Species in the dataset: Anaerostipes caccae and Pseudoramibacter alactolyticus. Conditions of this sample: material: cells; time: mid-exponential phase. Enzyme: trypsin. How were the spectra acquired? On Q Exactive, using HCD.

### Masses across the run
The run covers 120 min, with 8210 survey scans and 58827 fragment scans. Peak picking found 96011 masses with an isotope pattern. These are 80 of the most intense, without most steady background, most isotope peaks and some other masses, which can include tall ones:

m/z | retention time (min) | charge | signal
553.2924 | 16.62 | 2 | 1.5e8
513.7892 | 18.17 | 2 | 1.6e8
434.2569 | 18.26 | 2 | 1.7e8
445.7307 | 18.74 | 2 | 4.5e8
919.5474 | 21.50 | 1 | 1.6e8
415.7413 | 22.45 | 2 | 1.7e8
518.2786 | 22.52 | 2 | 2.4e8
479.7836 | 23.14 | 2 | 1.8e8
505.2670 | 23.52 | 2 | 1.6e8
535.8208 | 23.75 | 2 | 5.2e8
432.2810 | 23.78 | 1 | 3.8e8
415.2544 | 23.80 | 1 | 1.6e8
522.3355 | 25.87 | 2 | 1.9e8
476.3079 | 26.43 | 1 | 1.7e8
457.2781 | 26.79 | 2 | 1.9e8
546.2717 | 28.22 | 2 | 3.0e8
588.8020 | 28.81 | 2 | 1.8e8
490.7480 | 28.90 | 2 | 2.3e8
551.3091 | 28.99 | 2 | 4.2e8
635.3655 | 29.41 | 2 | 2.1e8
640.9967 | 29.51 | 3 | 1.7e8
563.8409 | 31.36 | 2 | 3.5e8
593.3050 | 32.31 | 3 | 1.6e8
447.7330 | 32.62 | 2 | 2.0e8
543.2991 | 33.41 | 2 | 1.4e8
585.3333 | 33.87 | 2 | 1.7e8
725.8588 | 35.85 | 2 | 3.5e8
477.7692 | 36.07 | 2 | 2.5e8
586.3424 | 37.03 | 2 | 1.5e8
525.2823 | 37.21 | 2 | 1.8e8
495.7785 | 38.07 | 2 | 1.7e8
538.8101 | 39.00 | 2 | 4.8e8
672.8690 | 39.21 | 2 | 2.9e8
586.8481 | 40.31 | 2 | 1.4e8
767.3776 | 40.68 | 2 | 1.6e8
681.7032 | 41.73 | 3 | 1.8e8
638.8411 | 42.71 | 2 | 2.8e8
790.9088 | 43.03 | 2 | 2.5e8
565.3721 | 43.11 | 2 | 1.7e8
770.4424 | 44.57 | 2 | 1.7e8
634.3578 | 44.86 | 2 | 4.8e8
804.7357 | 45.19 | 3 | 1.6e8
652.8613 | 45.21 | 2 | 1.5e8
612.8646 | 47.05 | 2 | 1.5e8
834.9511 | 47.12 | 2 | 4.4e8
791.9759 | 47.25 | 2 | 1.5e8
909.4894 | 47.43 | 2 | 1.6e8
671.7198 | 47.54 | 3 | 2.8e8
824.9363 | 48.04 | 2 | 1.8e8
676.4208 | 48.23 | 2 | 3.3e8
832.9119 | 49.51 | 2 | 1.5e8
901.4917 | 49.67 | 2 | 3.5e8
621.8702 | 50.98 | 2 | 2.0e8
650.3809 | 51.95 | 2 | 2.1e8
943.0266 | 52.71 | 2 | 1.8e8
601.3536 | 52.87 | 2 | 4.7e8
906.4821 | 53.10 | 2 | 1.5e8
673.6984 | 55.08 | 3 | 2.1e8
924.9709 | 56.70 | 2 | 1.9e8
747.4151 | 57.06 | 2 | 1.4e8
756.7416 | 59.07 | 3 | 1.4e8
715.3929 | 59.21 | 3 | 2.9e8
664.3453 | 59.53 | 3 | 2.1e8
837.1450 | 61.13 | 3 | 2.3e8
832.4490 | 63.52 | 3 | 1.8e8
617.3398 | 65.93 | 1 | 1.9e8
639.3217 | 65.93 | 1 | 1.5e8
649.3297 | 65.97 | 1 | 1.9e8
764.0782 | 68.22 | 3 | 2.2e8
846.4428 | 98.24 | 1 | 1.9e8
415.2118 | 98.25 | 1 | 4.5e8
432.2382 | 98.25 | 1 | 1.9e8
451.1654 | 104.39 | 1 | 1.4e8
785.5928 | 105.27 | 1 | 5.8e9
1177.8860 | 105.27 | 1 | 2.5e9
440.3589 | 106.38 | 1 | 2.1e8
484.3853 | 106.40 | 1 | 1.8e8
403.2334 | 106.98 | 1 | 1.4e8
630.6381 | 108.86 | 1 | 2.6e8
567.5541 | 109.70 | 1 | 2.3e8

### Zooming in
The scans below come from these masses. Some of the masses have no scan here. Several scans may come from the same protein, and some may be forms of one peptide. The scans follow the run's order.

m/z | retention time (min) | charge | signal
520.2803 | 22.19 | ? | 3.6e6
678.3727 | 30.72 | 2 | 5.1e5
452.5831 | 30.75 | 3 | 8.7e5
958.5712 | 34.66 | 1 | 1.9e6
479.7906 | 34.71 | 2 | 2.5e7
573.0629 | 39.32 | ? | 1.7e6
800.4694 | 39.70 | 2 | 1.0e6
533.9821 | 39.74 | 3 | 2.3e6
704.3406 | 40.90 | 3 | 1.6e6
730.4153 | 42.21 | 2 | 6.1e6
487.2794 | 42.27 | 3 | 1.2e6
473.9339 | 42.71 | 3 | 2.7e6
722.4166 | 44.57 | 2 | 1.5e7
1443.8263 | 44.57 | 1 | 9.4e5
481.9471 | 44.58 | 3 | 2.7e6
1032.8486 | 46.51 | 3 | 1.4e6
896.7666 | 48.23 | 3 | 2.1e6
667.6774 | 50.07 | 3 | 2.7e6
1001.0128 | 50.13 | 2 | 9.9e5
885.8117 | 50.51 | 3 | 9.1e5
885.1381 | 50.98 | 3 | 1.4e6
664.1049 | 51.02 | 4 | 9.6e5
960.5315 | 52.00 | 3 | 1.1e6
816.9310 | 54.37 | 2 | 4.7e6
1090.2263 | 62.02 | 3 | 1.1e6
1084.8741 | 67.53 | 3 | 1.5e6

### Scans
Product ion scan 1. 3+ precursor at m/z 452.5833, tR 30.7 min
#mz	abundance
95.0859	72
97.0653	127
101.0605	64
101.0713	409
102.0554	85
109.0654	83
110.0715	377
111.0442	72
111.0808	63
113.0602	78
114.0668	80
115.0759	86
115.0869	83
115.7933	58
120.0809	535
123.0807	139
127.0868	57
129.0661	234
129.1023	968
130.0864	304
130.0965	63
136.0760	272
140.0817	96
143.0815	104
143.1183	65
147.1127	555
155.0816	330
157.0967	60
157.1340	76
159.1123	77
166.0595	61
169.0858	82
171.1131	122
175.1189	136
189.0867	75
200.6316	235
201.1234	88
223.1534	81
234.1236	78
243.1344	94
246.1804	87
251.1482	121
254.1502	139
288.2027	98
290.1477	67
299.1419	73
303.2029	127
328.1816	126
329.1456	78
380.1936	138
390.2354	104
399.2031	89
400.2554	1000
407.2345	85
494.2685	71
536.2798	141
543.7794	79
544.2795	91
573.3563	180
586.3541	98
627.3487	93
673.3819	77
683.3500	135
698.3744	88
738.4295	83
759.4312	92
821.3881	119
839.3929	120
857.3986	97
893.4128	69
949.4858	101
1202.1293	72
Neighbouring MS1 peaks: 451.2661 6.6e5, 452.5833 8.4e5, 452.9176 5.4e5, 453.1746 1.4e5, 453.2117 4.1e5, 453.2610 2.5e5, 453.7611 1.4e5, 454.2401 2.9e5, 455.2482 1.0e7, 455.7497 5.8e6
Putative IDs:
  GVLHEFSSVPGVK, 0.99
Marked peaks: 147.11 y1; 246.18 y2; 303.20 y3; 400.26 y4; 200.63 y4²⁺; 586.35 y6; 673.38 y7; 949.49 y9; 543.78 y10²⁺; 157.10 b2; 407.23 b4; 536.28 b5; 683.35 b6; 857.40 b8; 130.09 y1-NH3; 839.39 b8-H2O; 129.10 a2; 127.09 internal PG-CO; 155.08 internal PG; 223.15 internal LH-CO; 251.15 internal LH; 254.15 internal VPG; 380.19 internal LHE; 102.06 immonium E; 110.07 immonium H; 120.08 immonium F; 544.28 y10²⁺ isotope

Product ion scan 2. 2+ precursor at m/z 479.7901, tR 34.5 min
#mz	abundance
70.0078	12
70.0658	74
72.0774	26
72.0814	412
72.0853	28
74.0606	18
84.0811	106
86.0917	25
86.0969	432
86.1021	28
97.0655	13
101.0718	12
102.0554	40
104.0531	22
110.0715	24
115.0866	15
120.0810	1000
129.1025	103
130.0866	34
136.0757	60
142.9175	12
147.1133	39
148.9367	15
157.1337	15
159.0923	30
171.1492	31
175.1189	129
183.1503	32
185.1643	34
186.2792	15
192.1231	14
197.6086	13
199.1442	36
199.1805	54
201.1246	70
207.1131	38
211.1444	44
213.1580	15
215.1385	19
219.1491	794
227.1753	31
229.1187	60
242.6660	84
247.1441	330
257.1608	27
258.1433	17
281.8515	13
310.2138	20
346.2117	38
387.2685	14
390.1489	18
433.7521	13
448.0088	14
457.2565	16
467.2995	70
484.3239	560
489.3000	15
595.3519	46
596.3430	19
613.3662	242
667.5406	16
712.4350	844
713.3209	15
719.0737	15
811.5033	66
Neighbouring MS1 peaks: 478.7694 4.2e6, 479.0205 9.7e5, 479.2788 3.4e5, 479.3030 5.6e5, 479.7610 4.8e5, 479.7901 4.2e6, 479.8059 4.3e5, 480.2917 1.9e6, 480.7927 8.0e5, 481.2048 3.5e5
Putative IDs:
  FVVEPLVR, 0.99
Marked peaks: 175.12 y1; 387.27 y3; 484.32 y4; 242.67 y4²⁺; 613.37 y5; 712.44 y6; 811.50 y7; 247.14 b2; 346.21 b3; 257.16 y2-NH3; 467.30 y4-NH3; 595.35 y5-H2O; 596.34 y5-NH3; 219.15 a2; 171.15 internal VV-CO; 183.15 internal PL-CO; 185.16 internal LV-CO; 199.14 internal VV; 201.12 internal VE-CO; 211.14 internal PL; 213.16 internal LV; 229.12 internal VE; 310.21 internal PLV; 70.07 immonium P; 72.08 immonium V; 86.10 immonium L/I; 102.06 immonium E; 120.08 immonium F

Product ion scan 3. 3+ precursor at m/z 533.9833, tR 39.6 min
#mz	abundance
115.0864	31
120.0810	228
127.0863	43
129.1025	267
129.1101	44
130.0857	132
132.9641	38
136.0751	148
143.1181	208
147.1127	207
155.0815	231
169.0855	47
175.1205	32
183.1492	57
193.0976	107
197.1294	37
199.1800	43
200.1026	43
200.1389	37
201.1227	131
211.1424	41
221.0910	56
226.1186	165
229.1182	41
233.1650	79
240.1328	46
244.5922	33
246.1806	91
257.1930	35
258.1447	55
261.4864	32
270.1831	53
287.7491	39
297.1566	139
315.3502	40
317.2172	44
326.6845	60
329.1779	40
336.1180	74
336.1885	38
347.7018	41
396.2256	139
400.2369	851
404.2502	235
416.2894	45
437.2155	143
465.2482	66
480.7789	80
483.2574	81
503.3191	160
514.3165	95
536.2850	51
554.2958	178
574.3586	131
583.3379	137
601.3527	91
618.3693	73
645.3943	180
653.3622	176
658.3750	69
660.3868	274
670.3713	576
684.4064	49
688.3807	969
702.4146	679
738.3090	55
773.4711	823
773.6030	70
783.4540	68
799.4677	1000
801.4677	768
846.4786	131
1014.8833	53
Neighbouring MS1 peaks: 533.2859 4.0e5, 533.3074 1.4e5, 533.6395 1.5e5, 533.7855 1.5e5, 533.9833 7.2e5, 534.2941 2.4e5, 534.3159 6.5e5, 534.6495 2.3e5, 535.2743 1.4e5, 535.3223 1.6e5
Putative IDs:
  RIMLSSLPGAAVSAVK, 0.99
Marked peaks: 147.11 y1; 246.18 y2; 317.22 y3; 404.25 y4; 503.32 y5; 574.36 y6; 645.39 y7; 702.41 y8; 799.47 y9; 400.24 y9²⁺; 201.12 b3²⁺; 514.32 b4; 601.35 b5; 688.38 b6; 801.47 b7; 129.10 y1-H2O; 130.09 y1-NH3; 684.41 y8-H2O; 127.09 b2-NH3²⁺; 583.34 b5-H2O; 670.37 b6-H2O; 783.45 b7-H2O; 660.39 a6; 773.47 a7; 155.08 internal PG; 183.15 internal LP-CO; 200.10 internal GAA; 211.14 internal LP; 226.12 internal PGA; 240.13 internal AVS-H2O; 258.14 internal AVS; 297.16 internal PGAA; 396.23 internal PGAAV; 483.26 internal PGAAVS

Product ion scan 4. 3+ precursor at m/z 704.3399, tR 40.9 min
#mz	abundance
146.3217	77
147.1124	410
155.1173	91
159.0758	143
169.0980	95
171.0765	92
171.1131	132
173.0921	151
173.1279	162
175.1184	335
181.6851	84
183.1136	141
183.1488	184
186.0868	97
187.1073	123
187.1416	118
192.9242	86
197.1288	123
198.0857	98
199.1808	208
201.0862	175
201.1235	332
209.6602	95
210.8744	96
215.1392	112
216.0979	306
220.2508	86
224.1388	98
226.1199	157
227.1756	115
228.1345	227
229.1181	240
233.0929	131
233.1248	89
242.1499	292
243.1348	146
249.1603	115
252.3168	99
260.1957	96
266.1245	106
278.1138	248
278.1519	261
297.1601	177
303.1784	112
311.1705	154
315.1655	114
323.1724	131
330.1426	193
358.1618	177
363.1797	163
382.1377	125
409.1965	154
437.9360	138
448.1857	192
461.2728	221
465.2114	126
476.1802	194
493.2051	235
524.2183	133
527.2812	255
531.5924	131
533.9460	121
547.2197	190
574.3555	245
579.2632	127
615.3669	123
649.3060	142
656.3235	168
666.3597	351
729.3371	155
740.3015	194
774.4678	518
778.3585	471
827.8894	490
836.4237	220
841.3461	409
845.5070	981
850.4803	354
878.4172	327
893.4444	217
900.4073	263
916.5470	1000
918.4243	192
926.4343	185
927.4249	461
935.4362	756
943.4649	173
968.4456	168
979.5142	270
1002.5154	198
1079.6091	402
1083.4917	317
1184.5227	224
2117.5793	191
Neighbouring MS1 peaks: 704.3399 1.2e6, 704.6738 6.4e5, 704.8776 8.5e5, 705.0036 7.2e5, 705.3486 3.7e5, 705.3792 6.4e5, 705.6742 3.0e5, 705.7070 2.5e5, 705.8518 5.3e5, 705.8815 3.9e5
Putative IDs:
  AGINTVEELTNKTSEDMMK, 0.99
Marked peaks: 147.11 y1; 278.15 y2; 409.20 y3; 524.22 y4; 740.30 y6; 841.35 y7; 1083.49 y9; 1184.52 y10; 649.31 y11²⁺; 778.36 y13²⁺; 827.89 y14²⁺; 878.42 y15²⁺; 935.44 y16²⁺; 242.15 b3; 926.43 y16-H2O²⁺; 224.14 b3-H2O; 315.17 internal NTV; 358.16 internal VEE
Looks chimeric with: TGGNYAASILSQVK/2 at m/z 704.88, with 159.08 b2; 216.10 b3; 330.14 b4; 461.27 y4; 493.21 b5; 574.36 y5; 845.51 y8; 916.55 y9; 1079.61 y10

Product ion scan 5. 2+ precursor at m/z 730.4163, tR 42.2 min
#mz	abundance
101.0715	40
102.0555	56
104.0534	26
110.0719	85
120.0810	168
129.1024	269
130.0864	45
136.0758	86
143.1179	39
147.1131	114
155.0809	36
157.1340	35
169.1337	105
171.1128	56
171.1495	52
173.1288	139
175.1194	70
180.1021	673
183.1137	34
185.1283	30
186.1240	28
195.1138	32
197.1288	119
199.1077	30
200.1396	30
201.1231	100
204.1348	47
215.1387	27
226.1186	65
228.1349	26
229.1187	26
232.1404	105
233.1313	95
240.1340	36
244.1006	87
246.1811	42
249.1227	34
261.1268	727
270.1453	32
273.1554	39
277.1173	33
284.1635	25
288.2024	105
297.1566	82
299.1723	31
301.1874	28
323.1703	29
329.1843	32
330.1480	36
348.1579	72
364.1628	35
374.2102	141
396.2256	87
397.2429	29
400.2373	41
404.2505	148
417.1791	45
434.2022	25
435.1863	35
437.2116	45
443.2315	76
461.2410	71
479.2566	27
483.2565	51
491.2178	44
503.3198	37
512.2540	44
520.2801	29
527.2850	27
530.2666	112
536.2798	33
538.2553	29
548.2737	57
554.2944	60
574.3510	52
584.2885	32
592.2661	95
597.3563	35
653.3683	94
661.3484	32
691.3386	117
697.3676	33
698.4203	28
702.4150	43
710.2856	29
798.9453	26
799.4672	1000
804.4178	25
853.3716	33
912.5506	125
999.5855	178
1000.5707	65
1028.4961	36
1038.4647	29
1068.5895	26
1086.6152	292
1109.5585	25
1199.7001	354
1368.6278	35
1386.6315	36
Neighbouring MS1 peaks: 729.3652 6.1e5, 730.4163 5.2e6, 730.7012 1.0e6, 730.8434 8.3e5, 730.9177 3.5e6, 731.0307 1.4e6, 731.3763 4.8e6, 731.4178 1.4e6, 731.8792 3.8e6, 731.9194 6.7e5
Compared with scan 3, the neutral mass is about 140.11 Da lighter. Shared peaks include that scan's y1, y2, y4, y5, y6, y8, y9 and y9²⁺. Moved by the same mass: that scan's b4 to 374.21 (b3 here), b5 to 461.24 (b4 here), b6 to 548.27 (b5 here).
Putative IDs:
  IM(+15.99)LSSLPGAAVSAVK, 0.99
Marked peaks: 147.11 y1; 246.18 y2; 404.25 y4; 503.32 y5; 574.35 y6; 702.42 y8; 799.47 y9; 400.24 y9²⁺; 912.55 y10; 999.59 y11; 1086.62 y12; 1199.70 y13; 261.13 b2; 374.21 b3; 461.24 b4; 548.27 b5; 129.10 y1-H2O; 130.09 y1-NH3; 197.13 b2-CH4SO; 397.24 b4-CH4SO; 443.23 b4-H2O; 530.27 b5-H2O; 597.36 b6-CH4SO; 233.13 a2; 520.28 a5; 143.12 internal AV-CO; 155.08 internal PG; 171.11 internal AV; 173.13 internal LS-CO; 183.11 internal LS-H2O; 201.12 internal LS; 226.12 internal PGA; 297.16 internal PGAA; 299.17 internal GAAV; 329.18 internal AAVS; 330.15 internal M(+15.99)LS-H2O; 348.16 internal M(+15.99)LS; 396.23 internal PGAAV; 483.26 internal PGAAVS; 104.05 immonium M

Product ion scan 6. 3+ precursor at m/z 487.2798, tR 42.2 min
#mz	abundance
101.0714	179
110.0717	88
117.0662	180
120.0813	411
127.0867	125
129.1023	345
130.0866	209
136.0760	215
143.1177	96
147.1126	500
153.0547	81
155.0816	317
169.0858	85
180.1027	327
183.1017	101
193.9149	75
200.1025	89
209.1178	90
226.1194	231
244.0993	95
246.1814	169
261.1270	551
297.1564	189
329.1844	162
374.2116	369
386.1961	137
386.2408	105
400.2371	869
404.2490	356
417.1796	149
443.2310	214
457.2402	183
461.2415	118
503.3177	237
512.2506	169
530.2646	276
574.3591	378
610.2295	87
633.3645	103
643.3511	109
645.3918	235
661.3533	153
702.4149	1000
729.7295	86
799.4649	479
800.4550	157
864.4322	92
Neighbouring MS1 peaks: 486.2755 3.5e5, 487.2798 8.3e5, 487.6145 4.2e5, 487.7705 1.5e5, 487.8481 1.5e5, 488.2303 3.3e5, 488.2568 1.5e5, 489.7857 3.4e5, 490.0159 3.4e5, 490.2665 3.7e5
The same neutral mass as scan 5, at another charge and at about the same time. The peaks in common include scan 5's y1, y2, y4, y5, y6, y8, y9 and y9²⁺.
Putative IDs:
  IM(+15.99)LSSLPGAAVSAVK, 0.99
Marked peaks: 147.11 y1; 246.18 y2; 404.25 y4; 503.32 y5; 574.36 y6; 645.39 y7; 702.41 y8; 799.46 y9; 400.24 y9²⁺; 261.13 b2; 374.21 b3; 461.24 b4; 661.35 b6; 129.10 y1-H2O; 130.09 y1-NH3; 386.24 y4-H2O; 443.23 b4-H2O; 530.26 b5-H2O; 643.35 b6-H2O; 633.36 a6; 127.09 internal PG-CO; 155.08 internal PG; 200.10 internal GAA; 226.12 internal PGA; 297.16 internal PGAA; 329.18 internal AAVS

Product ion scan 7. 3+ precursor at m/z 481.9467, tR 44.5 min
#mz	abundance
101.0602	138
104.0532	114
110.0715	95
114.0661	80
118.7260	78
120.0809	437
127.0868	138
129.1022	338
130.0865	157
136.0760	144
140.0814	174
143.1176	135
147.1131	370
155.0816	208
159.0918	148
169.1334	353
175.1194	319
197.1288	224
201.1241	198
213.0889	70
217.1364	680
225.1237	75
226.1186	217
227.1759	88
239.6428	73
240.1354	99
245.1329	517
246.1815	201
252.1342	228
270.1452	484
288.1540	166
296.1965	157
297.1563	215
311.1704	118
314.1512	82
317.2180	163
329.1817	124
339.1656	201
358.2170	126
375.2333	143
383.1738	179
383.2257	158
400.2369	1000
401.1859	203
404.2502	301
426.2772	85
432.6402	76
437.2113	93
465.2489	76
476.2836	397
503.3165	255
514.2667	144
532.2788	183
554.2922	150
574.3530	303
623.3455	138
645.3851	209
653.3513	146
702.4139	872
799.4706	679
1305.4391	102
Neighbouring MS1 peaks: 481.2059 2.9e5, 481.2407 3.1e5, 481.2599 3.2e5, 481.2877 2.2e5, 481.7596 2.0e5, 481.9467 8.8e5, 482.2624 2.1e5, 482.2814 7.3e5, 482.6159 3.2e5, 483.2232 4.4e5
Compared with scan 6, the neutral mass is about 16.00 Da lighter. The peaks in common include scan 6's y2, y4, y5, y6, y7, y8, y9 and y9²⁺. Moved by the same mass: that scan's b2 to 245.13, b3 to 358.22.
Putative IDs:
  IMLSSLPGAAVSAVK, 0.99
Marked peaks: 147.11 y1; 246.18 y2; 317.22 y3; 404.25 y4; 503.32 y5; 574.35 y6; 645.39 y7; 702.41 y8; 799.47 y9; 400.24 y9²⁺; 245.13 b2; 358.22 b3; 532.28 b5; 129.10 y1-H2O; 130.09 y1-NH3; 514.27 b5-H2O; 217.14 a2; 127.09 internal PG-CO; 155.08 internal PG; 201.12 internal LS; 226.12 internal PGA; 270.15 internal LSS-H2O; 288.15 internal LSS; 297.16 internal PGAA; 329.18 internal AAVS; 104.05 immonium M

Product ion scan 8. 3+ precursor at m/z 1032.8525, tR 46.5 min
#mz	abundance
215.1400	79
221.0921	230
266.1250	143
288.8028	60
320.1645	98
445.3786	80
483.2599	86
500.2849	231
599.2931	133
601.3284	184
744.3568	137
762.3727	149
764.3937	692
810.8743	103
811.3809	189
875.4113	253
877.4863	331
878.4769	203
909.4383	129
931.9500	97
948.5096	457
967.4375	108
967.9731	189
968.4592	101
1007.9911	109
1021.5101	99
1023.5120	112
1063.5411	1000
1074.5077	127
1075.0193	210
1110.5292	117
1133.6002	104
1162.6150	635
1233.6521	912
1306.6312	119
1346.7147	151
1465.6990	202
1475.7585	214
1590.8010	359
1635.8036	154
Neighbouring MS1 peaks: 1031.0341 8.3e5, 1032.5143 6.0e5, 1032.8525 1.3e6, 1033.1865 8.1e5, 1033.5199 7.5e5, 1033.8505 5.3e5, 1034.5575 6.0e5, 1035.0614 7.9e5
Putative IDs:
  GYVGADKADKEGNSIDEIAVDAIYTPVER picked at isotope +1, 0.99
Marked peaks: 500.28 y4; 601.33 y5; 764.39 y6; 877.49 y7; 948.51 y8; 1063.54 y9; 1162.62 y10; 1233.65 y11; 1346.71 y12; 1475.76 y13; 1590.80 y14; 221.09 b2; 320.16 b3; 762.37 b8; 810.87 b16²⁺; 875.41 b17²⁺; 931.95 b18²⁺; 1074.51 b21²⁺; 483.26 y4-NH3; 744.36 b8-H2O; 1007.99 b20-H2O²⁺; 811.38 b16²⁺ isotope

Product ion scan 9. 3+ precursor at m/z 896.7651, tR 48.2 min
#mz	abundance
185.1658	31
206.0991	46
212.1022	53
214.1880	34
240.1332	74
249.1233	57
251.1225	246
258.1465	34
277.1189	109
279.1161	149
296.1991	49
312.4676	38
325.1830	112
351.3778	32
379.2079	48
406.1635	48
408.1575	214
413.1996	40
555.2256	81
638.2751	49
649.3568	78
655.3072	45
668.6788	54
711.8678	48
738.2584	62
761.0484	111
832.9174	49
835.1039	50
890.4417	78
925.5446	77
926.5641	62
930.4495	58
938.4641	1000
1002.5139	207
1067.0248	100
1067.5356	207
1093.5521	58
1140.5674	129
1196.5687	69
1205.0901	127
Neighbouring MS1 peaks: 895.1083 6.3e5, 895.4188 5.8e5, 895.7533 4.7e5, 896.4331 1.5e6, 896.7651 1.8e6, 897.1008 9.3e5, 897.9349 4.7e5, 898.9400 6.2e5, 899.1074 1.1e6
Putative IDs:
  MFEFEKPNIEISEISEDNRFGR picked at isotope +1, 0.90
Marked peaks: 379.21 y3; 649.36 y5; 325.18 y5²⁺; 1093.55 y9; 655.31 y11²⁺; 832.92 y14²⁺; 938.46 y16²⁺; 1002.51 y17²⁺; 1067.02 y18²⁺; 1140.57 y19²⁺; 1205.09 y20²⁺; 279.12 b2; 408.16 b3; 555.23 b4; 1196.57 y20-NH3²⁺; 251.12 a2; 890.44 p-H2O³⁺; 212.10 internal PN; 240.13 internal EK-H2O; 249.12 internal FE-CO; 258.15 internal EK; 277.12 internal FE; 406.16 internal EFE; 1067.54 y18²⁺ isotope

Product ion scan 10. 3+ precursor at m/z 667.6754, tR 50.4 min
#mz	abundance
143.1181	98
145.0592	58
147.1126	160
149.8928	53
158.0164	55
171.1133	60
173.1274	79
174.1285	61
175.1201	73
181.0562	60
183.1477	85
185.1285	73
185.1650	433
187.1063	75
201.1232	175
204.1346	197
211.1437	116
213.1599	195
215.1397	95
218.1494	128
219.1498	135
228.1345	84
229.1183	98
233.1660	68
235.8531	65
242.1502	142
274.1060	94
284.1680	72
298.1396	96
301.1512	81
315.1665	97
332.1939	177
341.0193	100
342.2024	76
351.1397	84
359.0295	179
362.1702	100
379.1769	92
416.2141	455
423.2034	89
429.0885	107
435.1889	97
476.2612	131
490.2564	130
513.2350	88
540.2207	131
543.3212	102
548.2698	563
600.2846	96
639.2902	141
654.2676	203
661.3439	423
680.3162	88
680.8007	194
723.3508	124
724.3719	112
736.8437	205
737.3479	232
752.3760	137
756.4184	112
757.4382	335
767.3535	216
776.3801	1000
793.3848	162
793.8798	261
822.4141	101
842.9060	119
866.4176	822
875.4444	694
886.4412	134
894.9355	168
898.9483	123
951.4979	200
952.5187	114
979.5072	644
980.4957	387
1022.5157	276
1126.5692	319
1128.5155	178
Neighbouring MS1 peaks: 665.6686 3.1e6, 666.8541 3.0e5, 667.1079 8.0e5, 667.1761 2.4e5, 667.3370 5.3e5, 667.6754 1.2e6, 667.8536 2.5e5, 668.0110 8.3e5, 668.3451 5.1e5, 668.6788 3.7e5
Putative IDs:
  VLC(+57.02)EHLNLFVDLSENAK, 0.99
Marked peaks: 147.11 y1; 218.15 y2; 332.19 y3; 548.27 y5; 661.34 y6; 776.38 y7; 875.44 y8; 1022.52 y9; 894.94 y15²⁺; 213.16 b2; 639.29 b5; 752.38 b6; 866.42 b7; 979.51 b8; 490.26 b8²⁺; 1126.57 b9; 201.12 y2-NH3; 315.17 y3-NH3; 185.17 a2; 228.13 internal LN; 229.12 internal DL; 362.17 internal FVD; 540.22 internal LC(+57.02)EH

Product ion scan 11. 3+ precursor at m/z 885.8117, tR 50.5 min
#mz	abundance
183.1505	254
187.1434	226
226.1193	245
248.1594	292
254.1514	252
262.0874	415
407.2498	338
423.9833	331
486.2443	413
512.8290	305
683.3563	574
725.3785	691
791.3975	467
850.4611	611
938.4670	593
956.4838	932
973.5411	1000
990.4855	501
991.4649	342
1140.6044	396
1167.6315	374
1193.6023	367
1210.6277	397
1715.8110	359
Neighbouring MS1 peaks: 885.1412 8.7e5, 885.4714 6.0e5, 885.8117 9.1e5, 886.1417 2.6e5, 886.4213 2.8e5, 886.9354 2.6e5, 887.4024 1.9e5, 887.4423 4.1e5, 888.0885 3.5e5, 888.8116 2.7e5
Putative IDs:
  GVLHEFSSVPGVKEDVPEIIM(+15.99)NIK picked at isotope +2, 0.55
Marked peaks: 973.54 y8; 683.36 b6; 956.48 b9; 791.40 b15²⁺; 1140.60 b21²⁺; 938.47 b9-H2O; 725.38 b14-NH3²⁺; 254.15 internal VPG; 262.09 internal M(+15.99)N

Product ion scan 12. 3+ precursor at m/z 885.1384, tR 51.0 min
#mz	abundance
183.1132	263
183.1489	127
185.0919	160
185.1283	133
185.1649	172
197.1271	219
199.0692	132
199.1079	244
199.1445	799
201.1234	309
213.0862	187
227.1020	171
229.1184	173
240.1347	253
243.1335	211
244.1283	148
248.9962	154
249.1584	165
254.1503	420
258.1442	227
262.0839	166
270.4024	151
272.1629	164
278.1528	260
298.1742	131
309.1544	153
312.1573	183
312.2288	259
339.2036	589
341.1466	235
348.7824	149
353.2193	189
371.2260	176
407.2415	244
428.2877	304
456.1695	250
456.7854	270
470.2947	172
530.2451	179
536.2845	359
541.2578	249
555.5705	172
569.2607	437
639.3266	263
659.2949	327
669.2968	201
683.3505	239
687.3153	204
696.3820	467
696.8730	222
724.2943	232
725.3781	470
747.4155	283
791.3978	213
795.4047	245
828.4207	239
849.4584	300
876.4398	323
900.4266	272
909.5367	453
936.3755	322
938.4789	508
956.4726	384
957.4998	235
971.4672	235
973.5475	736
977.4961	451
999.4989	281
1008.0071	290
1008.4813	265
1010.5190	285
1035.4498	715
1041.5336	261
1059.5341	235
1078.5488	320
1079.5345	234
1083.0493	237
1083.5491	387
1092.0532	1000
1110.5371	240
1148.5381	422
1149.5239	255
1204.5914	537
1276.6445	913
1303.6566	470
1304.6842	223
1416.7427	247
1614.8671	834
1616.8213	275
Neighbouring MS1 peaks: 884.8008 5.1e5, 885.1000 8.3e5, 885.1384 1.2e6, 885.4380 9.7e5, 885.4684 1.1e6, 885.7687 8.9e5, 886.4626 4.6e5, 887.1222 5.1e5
Against scan 1, the neutral mass is about 1297.67 Da heavier. Recurring here: scan 1's b4, b5 and b6. Moved by the same mass, divided by the ion's charge: that scan's y4²⁺ to 849.46 (y15²⁺ here).
Putative IDs:
  GVLHEFSSVPGVKEDVPEIIM(+15.99)NIK, 0.90
Marked peaks: 973.55 y8; 849.46 y15²⁺; 795.40 y21³⁺; 407.24 b4; 536.28 b5; 683.35 b6; 956.47 b9; 1110.54 b11; 791.40 b15²⁺; 1010.52 b19²⁺; 909.54 y8-CH4SO; 977.50 y18-NH3²⁺; 938.48 b9-H2O; 725.38 b14-NH3²⁺

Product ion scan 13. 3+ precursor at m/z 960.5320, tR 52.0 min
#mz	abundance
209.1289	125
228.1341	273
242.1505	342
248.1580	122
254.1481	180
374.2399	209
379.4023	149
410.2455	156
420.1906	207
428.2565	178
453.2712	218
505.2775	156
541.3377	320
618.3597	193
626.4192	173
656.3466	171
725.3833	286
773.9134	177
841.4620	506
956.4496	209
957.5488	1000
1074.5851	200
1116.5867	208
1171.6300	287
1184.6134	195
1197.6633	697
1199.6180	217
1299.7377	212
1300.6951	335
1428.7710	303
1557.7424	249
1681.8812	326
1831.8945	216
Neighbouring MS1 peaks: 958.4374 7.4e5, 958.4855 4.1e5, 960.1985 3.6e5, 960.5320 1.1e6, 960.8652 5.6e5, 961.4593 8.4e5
Putative IDs:
  IKGVLHEFSSVPGVKEDVPEIIMNIK picked at isotope +1, 0.90
Marked peaks: 374.24 y3; 505.28 y4; 618.36 y5; 957.55 y8; 1171.63 y10; 1300.70 y11; 1428.77 y12; 841.46 y15²⁺; 1184.61 y21²⁺; 1197.66 b11; 1074.59 b20²⁺; 228.13 internal NI; 254.15 internal VPG; 453.27 internal PEII

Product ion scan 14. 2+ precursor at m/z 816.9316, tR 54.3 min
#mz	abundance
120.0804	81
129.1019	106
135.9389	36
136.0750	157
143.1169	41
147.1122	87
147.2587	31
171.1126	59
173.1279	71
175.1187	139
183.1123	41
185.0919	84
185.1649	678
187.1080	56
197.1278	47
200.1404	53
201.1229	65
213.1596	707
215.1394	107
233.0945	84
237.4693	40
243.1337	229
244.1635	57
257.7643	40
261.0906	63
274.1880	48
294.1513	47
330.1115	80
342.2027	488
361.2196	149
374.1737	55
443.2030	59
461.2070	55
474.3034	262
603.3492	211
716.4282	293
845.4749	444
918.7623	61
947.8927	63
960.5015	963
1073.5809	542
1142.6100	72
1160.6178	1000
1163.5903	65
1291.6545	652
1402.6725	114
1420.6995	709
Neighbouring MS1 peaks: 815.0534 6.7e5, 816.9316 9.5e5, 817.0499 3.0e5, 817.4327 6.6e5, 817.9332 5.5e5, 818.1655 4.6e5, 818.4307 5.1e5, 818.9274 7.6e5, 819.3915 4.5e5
Putative IDs:
  VLEMSIDELELSVR, 0.99
Marked peaks: 175.12 y1; 274.19 y2; 361.22 y3; 474.30 y4; 603.35 y5; 716.43 y6; 845.47 y7; 960.50 y8; 1073.58 y9; 1160.62 y10; 1291.65 y11; 1420.70 y12; 213.16 b2; 342.20 b3; 1142.61 y10-H2O; 185.16 a2; 173.13 internal SI-CO; 183.11 internal SI-H2O; 187.11 internal SV; 201.12 internal SI; 215.14 internal LE-CO; 233.09 internal EM-CO; 243.13 internal LE; 261.09 internal EM; 374.17 internal LEM; 461.21 internal LEMS

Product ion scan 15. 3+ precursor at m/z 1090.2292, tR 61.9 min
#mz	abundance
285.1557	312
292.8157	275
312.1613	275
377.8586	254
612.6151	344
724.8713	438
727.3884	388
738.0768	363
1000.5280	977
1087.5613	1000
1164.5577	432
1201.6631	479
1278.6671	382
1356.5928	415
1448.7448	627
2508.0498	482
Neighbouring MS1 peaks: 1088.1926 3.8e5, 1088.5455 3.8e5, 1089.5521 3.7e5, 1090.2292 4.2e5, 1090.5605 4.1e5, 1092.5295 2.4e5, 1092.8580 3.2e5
Putative IDs:
  VGQVTDYDKLTLDVFTNGTLSPDEAVSLAAK picked at isotope +1, 0.50
  VGQVTDYDKLTLDVFTN(+0.98)GTLSPDEAVSLAAK, 0.10
Marked peaks, taking the likeliest candidate: 1000.53 y10; 1087.56 y11; 285.16 b3; 1448.74 b13; 724.87 b13²⁺

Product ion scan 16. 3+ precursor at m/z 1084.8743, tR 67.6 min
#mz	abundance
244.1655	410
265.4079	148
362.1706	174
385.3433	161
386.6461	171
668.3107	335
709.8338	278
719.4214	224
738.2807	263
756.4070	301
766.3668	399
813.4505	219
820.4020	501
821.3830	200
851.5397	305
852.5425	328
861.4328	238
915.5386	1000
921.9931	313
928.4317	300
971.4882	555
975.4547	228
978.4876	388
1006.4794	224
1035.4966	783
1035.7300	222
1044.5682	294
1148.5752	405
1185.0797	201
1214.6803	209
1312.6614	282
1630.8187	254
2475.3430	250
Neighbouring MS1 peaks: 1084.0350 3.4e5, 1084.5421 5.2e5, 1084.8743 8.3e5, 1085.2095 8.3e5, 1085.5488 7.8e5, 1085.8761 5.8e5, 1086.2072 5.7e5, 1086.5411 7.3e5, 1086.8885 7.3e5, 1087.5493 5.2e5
Putative IDs:
  ITAAM(+15.99)DKLDDGDGVLVFVDILGGTPSNTVM(+15.99)R, 0.60
Marked peaks: 362.17 y6²⁺; 820.40 y7; 1035.50 y10; 1148.58 y11; 861.43 y16²⁺; 709.83 b14²⁺; 766.37 b15²⁺; 1630.82 b16; 756.41 y7-CH4SO; 971.49 y10-CH4SO

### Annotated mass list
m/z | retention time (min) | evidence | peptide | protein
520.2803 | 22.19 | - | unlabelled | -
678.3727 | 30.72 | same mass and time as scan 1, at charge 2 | GVLHEFSSVPGVK | rpoA
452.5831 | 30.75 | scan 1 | GVLHEFSSVPGVK | rpoA
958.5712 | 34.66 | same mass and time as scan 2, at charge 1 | FVVEPLVR | rpoA
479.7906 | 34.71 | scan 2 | FVVEPLVR | rpoA
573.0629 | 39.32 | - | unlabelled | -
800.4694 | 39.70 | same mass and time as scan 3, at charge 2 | RIMLSSLPGAAVSAVK | rpoA
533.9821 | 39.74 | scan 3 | RIMLSSLPGAAVSAVK | rpoA
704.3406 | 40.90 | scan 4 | AGINTVEELTNKTSEDMMK | rpoA
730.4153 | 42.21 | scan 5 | IM(+15.99)LSSLPGAAVSAVK | rpoA
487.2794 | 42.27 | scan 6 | IM(+15.99)LSSLPGAAVSAVK | rpoA
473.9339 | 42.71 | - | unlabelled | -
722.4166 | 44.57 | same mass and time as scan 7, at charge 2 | IMLSSLPGAAVSAVK | rpoA
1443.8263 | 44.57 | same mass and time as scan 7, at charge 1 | IMLSSLPGAAVSAVK | rpoA
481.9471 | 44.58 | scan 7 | IMLSSLPGAAVSAVK | rpoA
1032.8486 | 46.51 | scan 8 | GYVGADKADKEGNSIDEIAVDAIYTPVER picked at isotope +1 | rpoA
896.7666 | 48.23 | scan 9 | MFEFEKPNIEISEISEDNRFGR picked at isotope +1 | rpoA
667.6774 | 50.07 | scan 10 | VLC(+57.02)EHLNLFVDLSENAK | rpoA
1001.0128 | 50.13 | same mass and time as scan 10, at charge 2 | VLC(+57.02)EHLNLFVDLSENAK | rpoA
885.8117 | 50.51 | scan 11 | GVLHEFSSVPGVKEDVPEIIM(+15.99)NIK picked at isotope +2 (uncertain) | rpoA, if the peptide is right
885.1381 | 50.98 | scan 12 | GVLHEFSSVPGVKEDVPEIIM(+15.99)NIK | rpoA
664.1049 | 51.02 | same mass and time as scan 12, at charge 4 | GVLHEFSSVPGVKEDVPEIIM(+15.99)NIK | rpoA
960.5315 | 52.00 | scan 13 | IKGVLHEFSSVPGVKEDVPEIIMNIK picked at isotope +1 | rpoA
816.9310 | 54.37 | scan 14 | VLEMSIDELELSVR | rpoA
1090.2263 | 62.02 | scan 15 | VGQVTDYDKLTLDVFTNGTLSPDEAVSLAAK picked at isotope +1 (uncertain) | rpoA, if the peptide is right
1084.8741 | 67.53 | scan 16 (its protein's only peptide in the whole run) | ITAAM(+15.99)DKLDDGDGVLVFVDILGGTPSNTVM(+15.99)R (uncertain) | PTS system fructose IIA component (B0MGG3), if the peptide is right (rests on one peptide)

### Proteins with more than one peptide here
- Scans 1, 2, 3, 4, 5, 6, 7, 8, 9, 10, 12, 13 and 14: 11 peptides of DNA-directed RNA polymerase subunit alpha (rpoA, B0MGW4, Anaerostipes caccae). These scans cover residues 1-30, 42-83, 150-178, 219-235, 251-264 and 272-290 of its 318 residues. Scans 11 and 15 may belong here too.